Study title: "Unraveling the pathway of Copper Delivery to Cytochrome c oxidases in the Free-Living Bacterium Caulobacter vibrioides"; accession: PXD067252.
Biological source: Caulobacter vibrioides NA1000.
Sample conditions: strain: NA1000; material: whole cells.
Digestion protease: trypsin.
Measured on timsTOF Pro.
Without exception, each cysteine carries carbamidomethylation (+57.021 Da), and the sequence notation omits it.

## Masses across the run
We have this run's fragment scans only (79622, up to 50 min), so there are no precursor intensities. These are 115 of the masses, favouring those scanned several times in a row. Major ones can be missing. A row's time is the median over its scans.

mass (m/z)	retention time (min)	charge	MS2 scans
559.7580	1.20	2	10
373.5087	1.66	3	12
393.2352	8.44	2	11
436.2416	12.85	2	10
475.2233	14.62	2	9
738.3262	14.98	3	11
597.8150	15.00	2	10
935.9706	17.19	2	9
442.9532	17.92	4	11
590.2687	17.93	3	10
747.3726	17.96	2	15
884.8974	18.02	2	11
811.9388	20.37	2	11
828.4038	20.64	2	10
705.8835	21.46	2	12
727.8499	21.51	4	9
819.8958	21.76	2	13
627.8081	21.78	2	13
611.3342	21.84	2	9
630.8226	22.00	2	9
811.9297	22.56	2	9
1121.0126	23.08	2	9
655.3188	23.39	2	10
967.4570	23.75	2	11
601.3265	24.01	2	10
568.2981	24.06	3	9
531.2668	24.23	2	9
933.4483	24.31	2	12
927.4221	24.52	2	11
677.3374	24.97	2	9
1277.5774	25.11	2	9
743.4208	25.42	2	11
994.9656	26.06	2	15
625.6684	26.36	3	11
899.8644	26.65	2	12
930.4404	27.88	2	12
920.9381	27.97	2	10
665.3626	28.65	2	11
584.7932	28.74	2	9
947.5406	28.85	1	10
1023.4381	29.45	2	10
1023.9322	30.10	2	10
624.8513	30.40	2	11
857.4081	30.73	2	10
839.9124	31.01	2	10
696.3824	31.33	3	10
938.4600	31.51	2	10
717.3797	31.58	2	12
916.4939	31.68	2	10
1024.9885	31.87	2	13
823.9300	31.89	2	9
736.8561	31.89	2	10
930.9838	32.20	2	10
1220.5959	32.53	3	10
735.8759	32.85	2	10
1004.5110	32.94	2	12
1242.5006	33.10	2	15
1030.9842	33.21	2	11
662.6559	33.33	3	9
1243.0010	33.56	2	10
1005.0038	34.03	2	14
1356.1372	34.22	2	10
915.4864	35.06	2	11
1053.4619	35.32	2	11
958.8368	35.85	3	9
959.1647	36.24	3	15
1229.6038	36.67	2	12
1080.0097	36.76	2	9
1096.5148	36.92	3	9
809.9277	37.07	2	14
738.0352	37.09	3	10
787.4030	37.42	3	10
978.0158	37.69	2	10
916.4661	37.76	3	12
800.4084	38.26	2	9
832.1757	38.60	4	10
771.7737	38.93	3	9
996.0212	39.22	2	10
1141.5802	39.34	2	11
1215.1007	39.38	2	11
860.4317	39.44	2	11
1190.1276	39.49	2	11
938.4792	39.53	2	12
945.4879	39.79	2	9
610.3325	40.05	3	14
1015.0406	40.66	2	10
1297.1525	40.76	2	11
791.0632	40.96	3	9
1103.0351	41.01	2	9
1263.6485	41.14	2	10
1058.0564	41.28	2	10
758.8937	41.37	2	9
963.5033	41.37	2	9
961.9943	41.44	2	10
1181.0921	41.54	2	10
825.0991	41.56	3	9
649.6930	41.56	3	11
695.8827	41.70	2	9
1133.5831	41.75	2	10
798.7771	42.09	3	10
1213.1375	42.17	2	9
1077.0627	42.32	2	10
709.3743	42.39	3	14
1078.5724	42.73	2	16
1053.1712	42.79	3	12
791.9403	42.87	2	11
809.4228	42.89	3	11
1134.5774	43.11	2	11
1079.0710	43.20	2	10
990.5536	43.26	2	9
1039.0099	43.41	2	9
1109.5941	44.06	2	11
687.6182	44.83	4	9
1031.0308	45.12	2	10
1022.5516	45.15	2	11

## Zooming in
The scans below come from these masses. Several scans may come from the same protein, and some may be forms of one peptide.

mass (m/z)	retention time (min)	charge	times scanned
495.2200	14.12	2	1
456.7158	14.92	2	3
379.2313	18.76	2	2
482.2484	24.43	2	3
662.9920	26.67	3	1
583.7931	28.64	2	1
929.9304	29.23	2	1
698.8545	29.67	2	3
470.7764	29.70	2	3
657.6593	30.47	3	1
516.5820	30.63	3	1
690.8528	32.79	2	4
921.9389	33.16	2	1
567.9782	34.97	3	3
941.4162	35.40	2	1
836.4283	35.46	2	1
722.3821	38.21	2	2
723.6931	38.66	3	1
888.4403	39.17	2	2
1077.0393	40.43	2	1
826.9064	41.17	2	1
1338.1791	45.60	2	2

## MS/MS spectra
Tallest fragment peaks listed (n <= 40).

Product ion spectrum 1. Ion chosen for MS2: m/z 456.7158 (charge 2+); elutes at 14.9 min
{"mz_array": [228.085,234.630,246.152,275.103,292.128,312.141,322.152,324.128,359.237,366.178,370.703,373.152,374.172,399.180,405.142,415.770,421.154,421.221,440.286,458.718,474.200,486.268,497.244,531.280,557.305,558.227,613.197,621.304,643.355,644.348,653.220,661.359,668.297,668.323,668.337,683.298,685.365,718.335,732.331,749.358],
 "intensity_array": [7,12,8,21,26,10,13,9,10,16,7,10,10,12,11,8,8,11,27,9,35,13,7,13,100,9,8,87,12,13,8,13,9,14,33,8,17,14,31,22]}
Ions assigned: 322.152 [y2 +M[Oxidation]R], 421.221 [y3 +V], 621.304 [y5 +AE], 749.358 [y6 +Q], 292.128 [b2 +YQ], 486.268 [y4-CH4SO], 557.305 [y5-CH4SO], 685.365 [y6-CH4SO], 732.331 [y6-NH3], 366.178 [y6-H2O²⁺], 275.103 [b2-NH3], 474.200 [b4-H2O]
Match: YQAEVM[Oxidation]R
Est. probability: 99%
Next best: -

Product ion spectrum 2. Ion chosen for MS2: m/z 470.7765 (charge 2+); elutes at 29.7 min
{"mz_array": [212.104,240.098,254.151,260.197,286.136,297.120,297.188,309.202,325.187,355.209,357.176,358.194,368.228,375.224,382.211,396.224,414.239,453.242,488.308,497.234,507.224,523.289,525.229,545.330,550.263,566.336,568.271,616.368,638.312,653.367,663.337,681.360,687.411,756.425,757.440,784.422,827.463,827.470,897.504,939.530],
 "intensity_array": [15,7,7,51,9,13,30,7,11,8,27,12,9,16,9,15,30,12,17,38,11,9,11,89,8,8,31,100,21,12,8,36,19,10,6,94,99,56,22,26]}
Ions assigned: nothing assigned
Match: no reliable match

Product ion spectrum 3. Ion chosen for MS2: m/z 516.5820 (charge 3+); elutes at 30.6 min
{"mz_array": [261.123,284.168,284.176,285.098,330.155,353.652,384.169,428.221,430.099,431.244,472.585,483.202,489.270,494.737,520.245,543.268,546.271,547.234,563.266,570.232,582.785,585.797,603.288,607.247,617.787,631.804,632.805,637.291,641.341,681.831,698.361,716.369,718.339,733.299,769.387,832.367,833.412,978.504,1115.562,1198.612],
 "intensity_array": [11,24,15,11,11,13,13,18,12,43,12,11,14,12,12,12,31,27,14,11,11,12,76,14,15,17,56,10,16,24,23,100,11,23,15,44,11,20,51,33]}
Ions assigned: 284.168 [y2 +HK], 431.244 [y3 +F], 546.271 [y4 +D], 603.288 [y5 +G], 716.369 [y6 +L], 978.504 [y8 +YV], 1115.562 [y9 +H], 631.804 [y10²⁺ +M[Oxidation]], 570.232 [b5], 733.299 [b6 +Y], 832.367 [b7 +V], 698.361 [y6-H2O], 384.169 [int(VM[Oxidation]H)], 547.234 [int(VM[Oxidation]HY)]
Match: DAVM[Oxidation]HYVLGDFHK
Est. probability: 99%
Next best: -

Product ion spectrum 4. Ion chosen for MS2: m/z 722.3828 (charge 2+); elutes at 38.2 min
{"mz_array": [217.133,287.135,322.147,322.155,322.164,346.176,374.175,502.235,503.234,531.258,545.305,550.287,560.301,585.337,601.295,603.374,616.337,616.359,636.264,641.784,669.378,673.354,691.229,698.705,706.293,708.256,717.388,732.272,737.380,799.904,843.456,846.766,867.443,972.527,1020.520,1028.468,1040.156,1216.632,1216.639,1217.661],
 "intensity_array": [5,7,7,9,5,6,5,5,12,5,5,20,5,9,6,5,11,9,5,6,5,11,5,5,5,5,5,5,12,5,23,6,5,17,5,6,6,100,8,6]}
Ions assigned: 545.305 [y5], 616.337 [y6 +A], 843.456 [y8 +QV], 972.527 [y9 +E], 560.301 [y10²⁺ +F], 1216.632 [y11 +P], 601.295 [b5], 287.135 [y2-NH3]
Match: VQPFEQVAAAVER
Est. probability: 99%
Next best: -

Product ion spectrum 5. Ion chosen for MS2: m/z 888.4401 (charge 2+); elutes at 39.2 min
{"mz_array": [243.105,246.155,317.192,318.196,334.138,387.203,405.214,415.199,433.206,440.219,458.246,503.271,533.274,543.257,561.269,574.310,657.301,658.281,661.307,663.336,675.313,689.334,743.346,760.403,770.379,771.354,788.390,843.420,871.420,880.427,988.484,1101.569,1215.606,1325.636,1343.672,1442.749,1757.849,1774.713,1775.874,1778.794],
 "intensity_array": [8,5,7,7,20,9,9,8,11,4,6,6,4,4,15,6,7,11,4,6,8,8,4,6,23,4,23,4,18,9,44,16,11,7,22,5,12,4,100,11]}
Ions assigned: 246.155 [y2 +AR], 317.192 [y3 +A], 503.271 [y4 +W], 574.310 [y5 +A], 689.334 [y6 +D], 988.484 [y9 +TPT], 1101.569 [y10 +L], 1215.606 [y11 +N], 1343.672 [y12 +Q], 1442.749 [y13 +V], 334.138 [b3 +EGF], 433.206 [b4 +V], 561.269 [b5 +Q], 675.313 [b6 +N], 788.390 [b7 +L], 1325.636 [y12-H2O], 663.336 [y12-H2O²⁺], 415.199 [b4-H2O], 543.257 [b5-H2O], 657.301 [b6-H2O], 658.281 [b6-NH3], 770.379 [b7-H2O], 771.354 [b7-NH3], 871.420 [b8-H2O], 405.214 [a4], 533.274 [a5], 1775.874 [prec]
Match: EGFVQNLTPTDAWAAR
Est. probability: 99%
Next best: -

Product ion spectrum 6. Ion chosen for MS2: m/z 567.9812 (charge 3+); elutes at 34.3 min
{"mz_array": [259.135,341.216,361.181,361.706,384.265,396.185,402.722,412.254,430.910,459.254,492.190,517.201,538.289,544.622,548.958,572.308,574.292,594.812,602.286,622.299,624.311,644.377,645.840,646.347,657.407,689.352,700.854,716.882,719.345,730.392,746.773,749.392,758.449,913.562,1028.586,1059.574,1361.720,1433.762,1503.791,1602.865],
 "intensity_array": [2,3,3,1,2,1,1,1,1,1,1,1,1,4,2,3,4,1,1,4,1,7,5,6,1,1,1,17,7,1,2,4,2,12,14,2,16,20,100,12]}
Ions assigned: 644.377 [y6], 913.562 [y8 +RL], 1028.586 [y9 +D], 572.308 [y10²⁺ +D], 645.840 [y11²⁺ +F], 1361.720 [y12 +A], 716.882 [y13²⁺ +A], 1503.791 [y14 +A], 1602.865 [y15 +V], 341.216 [b4], 412.254 [b5 +A], 459.254 [y4-NH3], 646.347 [y11²⁺ M+1]
Match: VVAAAFDDRLPATVTR
Est. probability: 99%
Next best: -
Likely co-fragmented peptide: LENAHAIMVPGGFGER (3+, m/z 566.62): 361.181 [y3], 622.299 [y6], 719.345 [y7], 749.392 [b7]

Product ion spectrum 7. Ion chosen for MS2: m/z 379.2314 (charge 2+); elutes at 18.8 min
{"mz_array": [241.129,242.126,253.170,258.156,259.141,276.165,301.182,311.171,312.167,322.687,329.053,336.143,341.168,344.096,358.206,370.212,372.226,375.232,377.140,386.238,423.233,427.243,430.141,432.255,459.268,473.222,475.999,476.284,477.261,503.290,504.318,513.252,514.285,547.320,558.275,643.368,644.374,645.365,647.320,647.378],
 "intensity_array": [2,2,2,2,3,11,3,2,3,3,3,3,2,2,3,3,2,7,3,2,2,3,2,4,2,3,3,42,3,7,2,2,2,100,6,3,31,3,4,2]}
Ions assigned: 276.165 [y2 +TR], 375.232 [y3 +V], 476.284 [y4 +T], 547.320 [y5 +A], 644.374 [y6 +P], 322.687 [y6²⁺], 258.156 [y2-H2O], 259.141 [y2-NH3], 358.206 [y3-NH3]
Match: LPATVTR
Est. probability: 99%
Next best: -

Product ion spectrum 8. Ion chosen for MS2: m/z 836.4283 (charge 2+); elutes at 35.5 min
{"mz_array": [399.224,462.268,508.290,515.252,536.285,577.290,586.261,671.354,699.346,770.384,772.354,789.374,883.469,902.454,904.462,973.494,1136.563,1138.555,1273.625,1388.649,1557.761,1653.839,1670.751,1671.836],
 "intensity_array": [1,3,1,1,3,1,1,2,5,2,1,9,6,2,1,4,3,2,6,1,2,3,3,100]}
Ions assigned: 462.268 [y4], 577.290 [y5 +D], 789.374 [y7 +PD], 902.454 [y8 +L], 973.494 [y9 +A], 1136.563 [y10 +Y], 1273.625 [y11 +H], 1388.649 [y12 +D], 399.224 [b4], 536.285 [b5 +H], 699.346 [b6 +Y], 770.384 [b7 +A], 883.469 [b8 +L], 772.354 [y7-NH3], 508.290 [a5], 671.354 [a6], 1671.836 [prec]
Match: IGLDHYALPDDSLSR
Est. probability: 90%
Next best: -

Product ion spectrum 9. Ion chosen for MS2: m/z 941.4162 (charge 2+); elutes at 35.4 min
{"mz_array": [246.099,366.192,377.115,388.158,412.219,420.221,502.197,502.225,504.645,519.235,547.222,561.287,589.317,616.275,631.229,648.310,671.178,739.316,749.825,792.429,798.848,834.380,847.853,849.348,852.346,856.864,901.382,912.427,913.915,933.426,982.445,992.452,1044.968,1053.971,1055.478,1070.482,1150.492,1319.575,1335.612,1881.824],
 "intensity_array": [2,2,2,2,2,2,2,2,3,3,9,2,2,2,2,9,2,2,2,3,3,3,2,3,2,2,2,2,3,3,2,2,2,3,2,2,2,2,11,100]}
Ions assigned: 561.287 [y4], 648.310 [y5 +S], 834.380 [y6 +W], 1335.612 [y10], 798.848 [y12²⁺ +TC], 547.222 [b5], 901.382 [b8 +PQE], 739.316 [y11-H2O²⁺], 847.853 [y13-NH3²⁺], 1881.824 [prec], 377.115 [int(DTC)]
Match: GLDTCPQEFWSHYNK
Est. probability: 90%
Next best: -

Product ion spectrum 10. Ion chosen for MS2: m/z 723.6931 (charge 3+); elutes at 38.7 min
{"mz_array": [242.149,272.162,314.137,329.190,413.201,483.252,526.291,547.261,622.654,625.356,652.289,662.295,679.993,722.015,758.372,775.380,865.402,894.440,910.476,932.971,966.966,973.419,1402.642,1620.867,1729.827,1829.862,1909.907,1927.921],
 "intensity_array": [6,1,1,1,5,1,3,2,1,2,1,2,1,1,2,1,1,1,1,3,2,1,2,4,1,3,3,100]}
Ions assigned: 329.190 [y3 +PGR], 547.261 [y5 +M[Oxidation]A], 662.295 [y6 +D], 775.380 [y7 +I], 652.289 [y11²⁺], 1402.642 [y12 +V], 758.372 [y13²⁺ +I], 1729.827 [y15 +DV], 865.402 [y15²⁺], 1927.921 [y17 +PT], 242.149 [b2 +LQ], 1909.907 [y17-H2O], 314.137 [int(PTD)], 413.201 [int(PTDV)], 625.356 [int(PTDVIV)]
Match: LQPTDVIVFHDEIDM[Oxidation]APGR
Est. probability: 99%
Next best: -

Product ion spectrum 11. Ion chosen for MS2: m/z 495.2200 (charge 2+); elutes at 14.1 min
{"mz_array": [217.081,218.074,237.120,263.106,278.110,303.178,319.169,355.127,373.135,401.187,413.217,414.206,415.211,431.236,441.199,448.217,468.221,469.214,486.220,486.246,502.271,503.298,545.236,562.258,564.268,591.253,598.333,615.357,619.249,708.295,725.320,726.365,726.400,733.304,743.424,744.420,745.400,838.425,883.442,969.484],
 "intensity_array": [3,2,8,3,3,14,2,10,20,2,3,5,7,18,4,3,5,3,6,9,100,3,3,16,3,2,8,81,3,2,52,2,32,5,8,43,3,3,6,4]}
Ions assigned: 319.169 [y3 +SGR], 448.217 [y4 +E], 562.258 [y5 +N], 725.320 [y6 +Y], 545.236 [y5-NH3], 708.295 [y6-NH3], 237.120 [a2], 486.220 [prec-H2O²⁺]
Match: TYYNESGR
Est. probability: 99%
Next best: -
Likely co-fragmented peptide: DEQLAQQR (2+, m/z 494.25): 303.178 [y2], 373.135 [b3], 431.236 [y3], 502.271 [y4], 615.357 [y5]

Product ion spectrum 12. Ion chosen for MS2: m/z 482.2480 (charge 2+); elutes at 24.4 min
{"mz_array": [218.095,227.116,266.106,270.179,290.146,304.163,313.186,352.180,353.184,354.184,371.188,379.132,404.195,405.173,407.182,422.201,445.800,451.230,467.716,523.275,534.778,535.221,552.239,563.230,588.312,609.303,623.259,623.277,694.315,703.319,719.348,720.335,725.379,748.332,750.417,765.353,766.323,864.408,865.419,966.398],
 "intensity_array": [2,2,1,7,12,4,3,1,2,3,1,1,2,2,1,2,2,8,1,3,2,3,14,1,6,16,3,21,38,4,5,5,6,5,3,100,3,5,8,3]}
Relative to scan 6, this peptide measures about 738.44 Da lighter. Moved by the same mass: scan 6's y9 to 290.146 (y2 here), y12 to 623.277 (y5 here), y14 to 765.353 (y7 here), y15 to 864.408 (y8 here).
Ions assigned: 290.146 [y2 +DR], 405.173 [y3 +D], 552.239 [y4 +F], 623.277 [y5 +A], 694.315 [y6 +A], 765.353 [y7 +A], 864.408 [y8 +V], 270.179 [b3 +VVA], 535.221 [y4-NH3], 748.332 [y7-NH3], 313.186 [int(VAAA)]
Match: VVAAAFDDR
Est. probability: 99%
Next best: -

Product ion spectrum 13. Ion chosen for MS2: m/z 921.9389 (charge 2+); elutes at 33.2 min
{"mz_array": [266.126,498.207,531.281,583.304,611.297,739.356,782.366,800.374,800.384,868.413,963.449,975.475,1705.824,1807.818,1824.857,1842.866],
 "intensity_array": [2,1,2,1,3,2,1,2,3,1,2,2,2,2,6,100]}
Ions assigned: 975.475 [y9], 1705.824 [y15], 266.126 [b2 +HQ], 498.207 [b4 +TM], 611.297 [b5 +I], 739.356 [b6 +Q], 868.413 [b7 +E], 583.304 [a5], 1842.866 [prec]
Match: HQTMIQETDLADIDGR
Est. probability: 90%
Next best: -

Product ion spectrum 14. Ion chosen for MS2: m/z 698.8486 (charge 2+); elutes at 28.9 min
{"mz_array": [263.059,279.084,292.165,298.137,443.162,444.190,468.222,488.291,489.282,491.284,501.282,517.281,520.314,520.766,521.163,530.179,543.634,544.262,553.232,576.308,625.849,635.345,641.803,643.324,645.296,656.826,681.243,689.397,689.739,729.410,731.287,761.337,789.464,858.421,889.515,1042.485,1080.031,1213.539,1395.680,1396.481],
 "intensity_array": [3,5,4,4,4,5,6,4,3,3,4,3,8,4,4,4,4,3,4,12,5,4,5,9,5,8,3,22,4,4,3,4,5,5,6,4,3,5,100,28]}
Ions assigned: 489.282 [y4], 576.308 [y5 +S], 689.397 [y6 +L], 889.515 [y8 +TV], 279.084 [b2 +M[Oxidation]M], 444.190 [b4-CH4SO]
Match: M[Oxidation]MTQTVLSSVQR
Est. probability: 60%
Next best: MM[Oxidation]TQTVLSSVQR - 30%

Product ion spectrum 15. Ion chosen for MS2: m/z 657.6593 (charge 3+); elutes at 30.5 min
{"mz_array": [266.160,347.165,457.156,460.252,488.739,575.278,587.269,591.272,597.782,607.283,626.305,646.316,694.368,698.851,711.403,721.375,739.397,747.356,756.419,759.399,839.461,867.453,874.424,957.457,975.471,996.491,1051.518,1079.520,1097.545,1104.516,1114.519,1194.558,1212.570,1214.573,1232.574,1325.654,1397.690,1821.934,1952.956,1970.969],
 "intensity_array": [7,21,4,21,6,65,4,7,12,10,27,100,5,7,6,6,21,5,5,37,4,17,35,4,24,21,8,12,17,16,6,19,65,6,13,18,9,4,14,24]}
Relative to scan 13, the neutral mass is about 128.09 Da heavier. The peaks in common include that scan's y9. Moved by the same mass: scan 13's b4 to 626.305 (b5 here), b5 to 739.397 (b6 here), b6 to 867.453 (b7 here), b7 to 996.491 (b8 here).
Ions assigned: 347.165 [y3 +DGR], 460.252 [y4 +I], 575.278 [y5 +D], 646.316 [y6 +A], 759.399 [y7 +L], 874.424 [y8 +D], 975.471 [y9 +T], 1104.516 [y10 +E], 1232.574 [y11 +Q], 266.160 [b2 +KH], 626.305 [b5 +QTM], 739.397 [b6 +I], 867.453 [b7 +Q], 996.491 [b8 +E], 1097.545 [b9 +T], 1212.570 [b10 +D], 1325.654 [b11 +L], 698.851 [b12²⁺ +A], 957.457 [y9-H2O], 1214.573 [y11-H2O], 721.375 [b6-H2O], 1079.520 [b9-H2O], 1194.558 [b10-H2O], 597.782 [b10-H2O²⁺], 747.356 [b13-H2O²⁺], 839.461 [a7], 1970.969 [prec]
Match: KHQTMIQETDLADIDGR
Est. probability: 99%
Next best: -

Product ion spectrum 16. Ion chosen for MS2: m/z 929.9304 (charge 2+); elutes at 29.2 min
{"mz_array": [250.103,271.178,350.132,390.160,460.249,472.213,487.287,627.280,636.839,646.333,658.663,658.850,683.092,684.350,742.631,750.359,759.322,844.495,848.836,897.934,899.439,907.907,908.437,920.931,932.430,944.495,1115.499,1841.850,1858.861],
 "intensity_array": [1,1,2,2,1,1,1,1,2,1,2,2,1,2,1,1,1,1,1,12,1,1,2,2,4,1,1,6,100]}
Ions assigned: 460.249 [y4], 627.280 [b5], 897.934 [prec-CH4SO²⁺], 920.931 [prec-H2O²⁺], 1858.861 [prec]
Match: HQTM[Oxidation]IQETDLADIDGR
Est. probability: 60%
Next best: anything else - 40%

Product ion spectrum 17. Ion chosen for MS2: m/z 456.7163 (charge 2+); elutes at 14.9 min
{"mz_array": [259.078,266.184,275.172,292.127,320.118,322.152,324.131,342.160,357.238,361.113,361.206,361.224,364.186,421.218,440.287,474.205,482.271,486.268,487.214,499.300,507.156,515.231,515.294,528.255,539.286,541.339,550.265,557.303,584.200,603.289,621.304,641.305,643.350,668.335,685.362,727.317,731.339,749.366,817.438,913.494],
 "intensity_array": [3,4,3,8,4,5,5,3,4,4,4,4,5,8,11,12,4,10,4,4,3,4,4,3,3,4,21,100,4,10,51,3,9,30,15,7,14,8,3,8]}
The same precursor as scan 1 and at about the same time. Shared peaks include scan 1's b2, y2, y3, y5 and y6.
Ions assigned: 322.152 [y2 +M[Oxidation]R], 421.218 [y3 +V], 550.265 [y4 +E], 621.304 [y5 +A], 749.366 [y6 +Q], 292.127 [b2 +YQ], 486.268 [y4-CH4SO], 557.303 [y5-CH4SO], 603.289 [y5-H2O], 685.362 [y6-CH4SO], 731.339 [y6-H2O], 474.205 [b4-H2O]
Match: YQAEVM[Oxidation]R
Est. probability: 99%
Next best: -

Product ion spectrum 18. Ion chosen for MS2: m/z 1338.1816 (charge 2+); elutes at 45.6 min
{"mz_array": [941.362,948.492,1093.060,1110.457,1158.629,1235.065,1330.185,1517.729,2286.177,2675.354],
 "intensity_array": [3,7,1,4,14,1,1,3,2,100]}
Ions assigned: 948.492 [y9], 1158.629 [y11 +PI], 2286.177 [y22], 941.362 [b8], 1517.729 [b14], 2675.354 [prec]
Match: NFQGYTDDPAPVLVPIGPSSIGQFR
Est. probability: 60%
Next best: anything else - 40%

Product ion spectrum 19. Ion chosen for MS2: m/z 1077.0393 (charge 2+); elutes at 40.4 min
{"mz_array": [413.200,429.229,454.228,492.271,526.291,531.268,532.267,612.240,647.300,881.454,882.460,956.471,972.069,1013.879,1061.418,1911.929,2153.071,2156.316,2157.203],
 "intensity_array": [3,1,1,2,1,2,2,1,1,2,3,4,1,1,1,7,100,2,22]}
Ions assigned: 531.268 [y5], 1911.929 [y17], 956.471 [y17²⁺], 2153.071 [prec]
Match: LQPTDVIVFHDEIDMAPGR
Est. probability: 60%
Next best: anything else - 40%

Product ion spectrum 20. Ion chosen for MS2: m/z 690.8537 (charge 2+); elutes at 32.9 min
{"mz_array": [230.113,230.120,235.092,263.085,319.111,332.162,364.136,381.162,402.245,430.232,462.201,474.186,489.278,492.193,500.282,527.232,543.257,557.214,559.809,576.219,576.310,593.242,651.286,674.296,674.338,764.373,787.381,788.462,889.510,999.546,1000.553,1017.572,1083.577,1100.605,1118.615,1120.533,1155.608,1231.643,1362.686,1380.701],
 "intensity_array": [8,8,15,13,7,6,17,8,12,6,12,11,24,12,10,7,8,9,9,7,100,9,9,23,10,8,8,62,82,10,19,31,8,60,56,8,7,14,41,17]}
Ions assigned: 402.245 [y3 +VQR], 489.278 [y4 +S], 576.310 [y5 +S], 788.462 [y7 +VL], 889.510 [y8 +T], 1017.572 [y9 +Q], 1118.615 [y10 +T], 559.809 [y10²⁺], 263.085 [b2 +MM], 364.136 [b3 +T], 492.193 [b4 +Q], 593.242 [b5 +T], 500.282 [y9-H2O²⁺], 1100.605 [y10-H2O], 1231.643 [y11-H2O], 474.186 [b4-H2O], 576.219 [b5-NH3], 674.296 [b6-H2O], 787.381 [b7-H2O], 235.092 [a2], 1380.701 [prec], 230.113 [int(TQ)], 430.232 [int(TQTV)], 462.201 [int(MTQT)]
Match: MMTQTVLSSVQR
Est. probability: 99%
Next best: -

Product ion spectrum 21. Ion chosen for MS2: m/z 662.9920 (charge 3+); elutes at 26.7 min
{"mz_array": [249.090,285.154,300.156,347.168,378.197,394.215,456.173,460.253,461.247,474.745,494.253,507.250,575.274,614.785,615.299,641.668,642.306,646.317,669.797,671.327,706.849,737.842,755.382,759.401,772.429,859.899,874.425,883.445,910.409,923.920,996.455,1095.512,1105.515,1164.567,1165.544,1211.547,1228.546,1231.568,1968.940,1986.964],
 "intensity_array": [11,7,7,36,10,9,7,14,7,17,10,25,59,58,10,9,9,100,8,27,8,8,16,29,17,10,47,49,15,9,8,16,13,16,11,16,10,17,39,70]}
Against scan 15, this peptide measures about 16.00 Da heavier. Shared peaks include scan 15's y3, y4, y5, y6, y7 and y8. Shifted by that mass, divided by the ion's charge: that scan's b5 to 642.306, b6 to 755.382, b7 to 883.445, b12²⁺ to 706.849.
Ions assigned: 347.168 [y3 +DGR], 460.253 [y4 +I], 575.274 [y5 +D], 646.317 [y6 +A], 759.401 [y7 +L], 874.425 [y8 +D], 394.215 [b3 +KHQ], 642.306 [b5 +TM[Oxidation]], 755.382 [b6 +I], 378.197 [b6²⁺], 883.445 [b7 +Q], 614.785 [b10²⁺ +ETD], 671.327 [b11²⁺ +L], 706.849 [b12²⁺ +A], 737.842 [y13-H2O²⁺], 1095.512 [b9-H2O], 1164.567 [b10-CH4SO], 1211.547 [b10-NH3], 1986.964 [prec], 249.090 [int(TM[Oxidation])], 300.156 [int(DLA)]
Match: KHQTM[Oxidation]IQETDLADIDGR
Est. probability: 99%
Next best: -

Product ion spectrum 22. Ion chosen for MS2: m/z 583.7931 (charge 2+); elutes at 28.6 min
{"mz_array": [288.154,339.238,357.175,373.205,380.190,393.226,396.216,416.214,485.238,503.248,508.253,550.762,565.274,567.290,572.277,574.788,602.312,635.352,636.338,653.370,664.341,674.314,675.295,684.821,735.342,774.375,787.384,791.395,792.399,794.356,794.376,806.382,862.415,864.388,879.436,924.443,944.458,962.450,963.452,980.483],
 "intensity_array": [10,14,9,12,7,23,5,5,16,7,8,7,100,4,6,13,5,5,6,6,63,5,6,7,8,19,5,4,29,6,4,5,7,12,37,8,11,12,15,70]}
Ions assigned: 393.226 [y3 +AFR], 508.253 [y4 +D], 565.274 [y5 +G], 664.341 [y6 +V], 792.399 [y7 +Q], 879.436 [y8 +S], 980.483 [y9 +T], 288.154 [b3 +SVT], 503.248 [b5 +SQ], 602.312 [b6 +V], 862.415 [y8-NH3], 963.452 [y9-NH3], 357.175 [b4-H2O], 485.238 [b5-H2O], 574.788 [prec-H2O²⁺], 416.214 [int(VTSQ)]
Match: SVTSQVGDAFR
Est. probability: 99%
Next best: -

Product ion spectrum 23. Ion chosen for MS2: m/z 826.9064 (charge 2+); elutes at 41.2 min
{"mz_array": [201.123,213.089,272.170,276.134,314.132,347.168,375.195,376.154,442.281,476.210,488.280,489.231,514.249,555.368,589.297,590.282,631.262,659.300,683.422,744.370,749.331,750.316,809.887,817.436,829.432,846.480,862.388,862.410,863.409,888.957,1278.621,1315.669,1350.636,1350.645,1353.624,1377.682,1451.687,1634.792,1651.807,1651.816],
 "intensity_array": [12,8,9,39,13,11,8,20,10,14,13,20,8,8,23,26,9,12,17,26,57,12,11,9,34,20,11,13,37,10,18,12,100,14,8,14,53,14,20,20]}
Ions assigned: 272.170 [y2 +PR], 442.281 [y4 +GI], 555.368 [y5 +L], 683.422 [y7 +GA], 846.480 [y8 +Y], 1278.621 [y12], 1377.682 [y13 +V], 276.134 [b2 +FQ], 375.195 [b3 +V], 744.370 [y14-H2O²⁺]
Match: FQVGEDMYGALGIPR
Est. probability: 95%
Next best: -
Likely co-fragmented peptide: SITPDYLICLEDGR (2+, m/z 826.41): 201.123 [b2], 347.168 [y3], 476.210 [y4], 514.249 [b5], 589.297 [y5], 862.410 [y7], 1350.636 [y11], 1451.687 [y12]

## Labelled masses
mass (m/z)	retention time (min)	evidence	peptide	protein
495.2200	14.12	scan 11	TYYNESGR	pth
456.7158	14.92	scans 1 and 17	YQAEVM[Oxidation]R	pth
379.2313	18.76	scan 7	LPATVTR	hemN
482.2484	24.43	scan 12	VVAAAFDDR	hemN
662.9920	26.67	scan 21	KHQTM[Oxidation]IQETDLADIDGR	hemN
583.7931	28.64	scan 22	SVTSQVGDAFR	pth
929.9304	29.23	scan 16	HQTM[Oxidation]IQETDLADIDGR (uncertain)	hemN, if the peptide is right
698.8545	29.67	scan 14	M[Oxidation]MTQTVLSSVQR (site uncertain)	hemN
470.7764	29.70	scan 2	not assigned	-
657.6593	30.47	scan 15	KHQTMIQETDLADIDGR	hemN
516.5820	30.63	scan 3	DAVM[Oxidation]HYVLGDFHK	pth
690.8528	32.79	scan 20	MMTQTVLSSVQR	hemN
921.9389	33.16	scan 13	HQTMIQETDLADIDGR	hemN
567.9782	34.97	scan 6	VVAAAFDDRLPATVTR	hemN
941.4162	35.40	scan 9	GLDTCPQEFWSHYNK	FMN-binding nitroreductase family enzyme (A0A0H3C5M4)
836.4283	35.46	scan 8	IGLDHYALPDDSLSR	hemN
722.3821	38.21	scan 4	VQPFEQVAAAVER	hemN
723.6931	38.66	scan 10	LQPTDVIVFHDEIDM[Oxidation]APGR	pth
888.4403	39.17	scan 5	EGFVQNLTPTDAWAAR	hemN
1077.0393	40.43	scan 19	LQPTDVIVFHDEIDMAPGR (uncertain)	pth, if the peptide is right
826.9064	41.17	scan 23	FQVGEDMYGALGIPR	FMN-binding nitroreductase family enzyme (A0A0H3C5M4)
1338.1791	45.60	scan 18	NFQGYTDDPAPVLVPIGPSSIGQFR (uncertain)	hemN, if the peptide is right

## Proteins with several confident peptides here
- Scans 1, 3, 10, 11, 17 and 22: 5 peptides of Peptidyl-tRNA hydrolase (pth, B8GZU8). These scans cover residues 67-74, 85-103, 120-130, 143-155 and 183-189 of its 205 residues. Scan 19 may belong here too.
- Scans 4, 5, 6, 7, 8, 12, 13, 14, 15, 20 and 21: 9 peptides of Coproporphyrinogen-III oxidase (hemN, A0A0H3C9G8). These scans cover residues 1-12, 185-197, 250-266, 285-299, 334-349 and 434-449 of its 454 residues. Scans 16 and 18 may belong here too.
- Scans 9 and 23: 2 peptides of FMN-binding nitroreductase family enzyme (CCNA_00327, A0A0H3C5M4). These scans cover residues 90-104 and 158-172 of its 220 residues.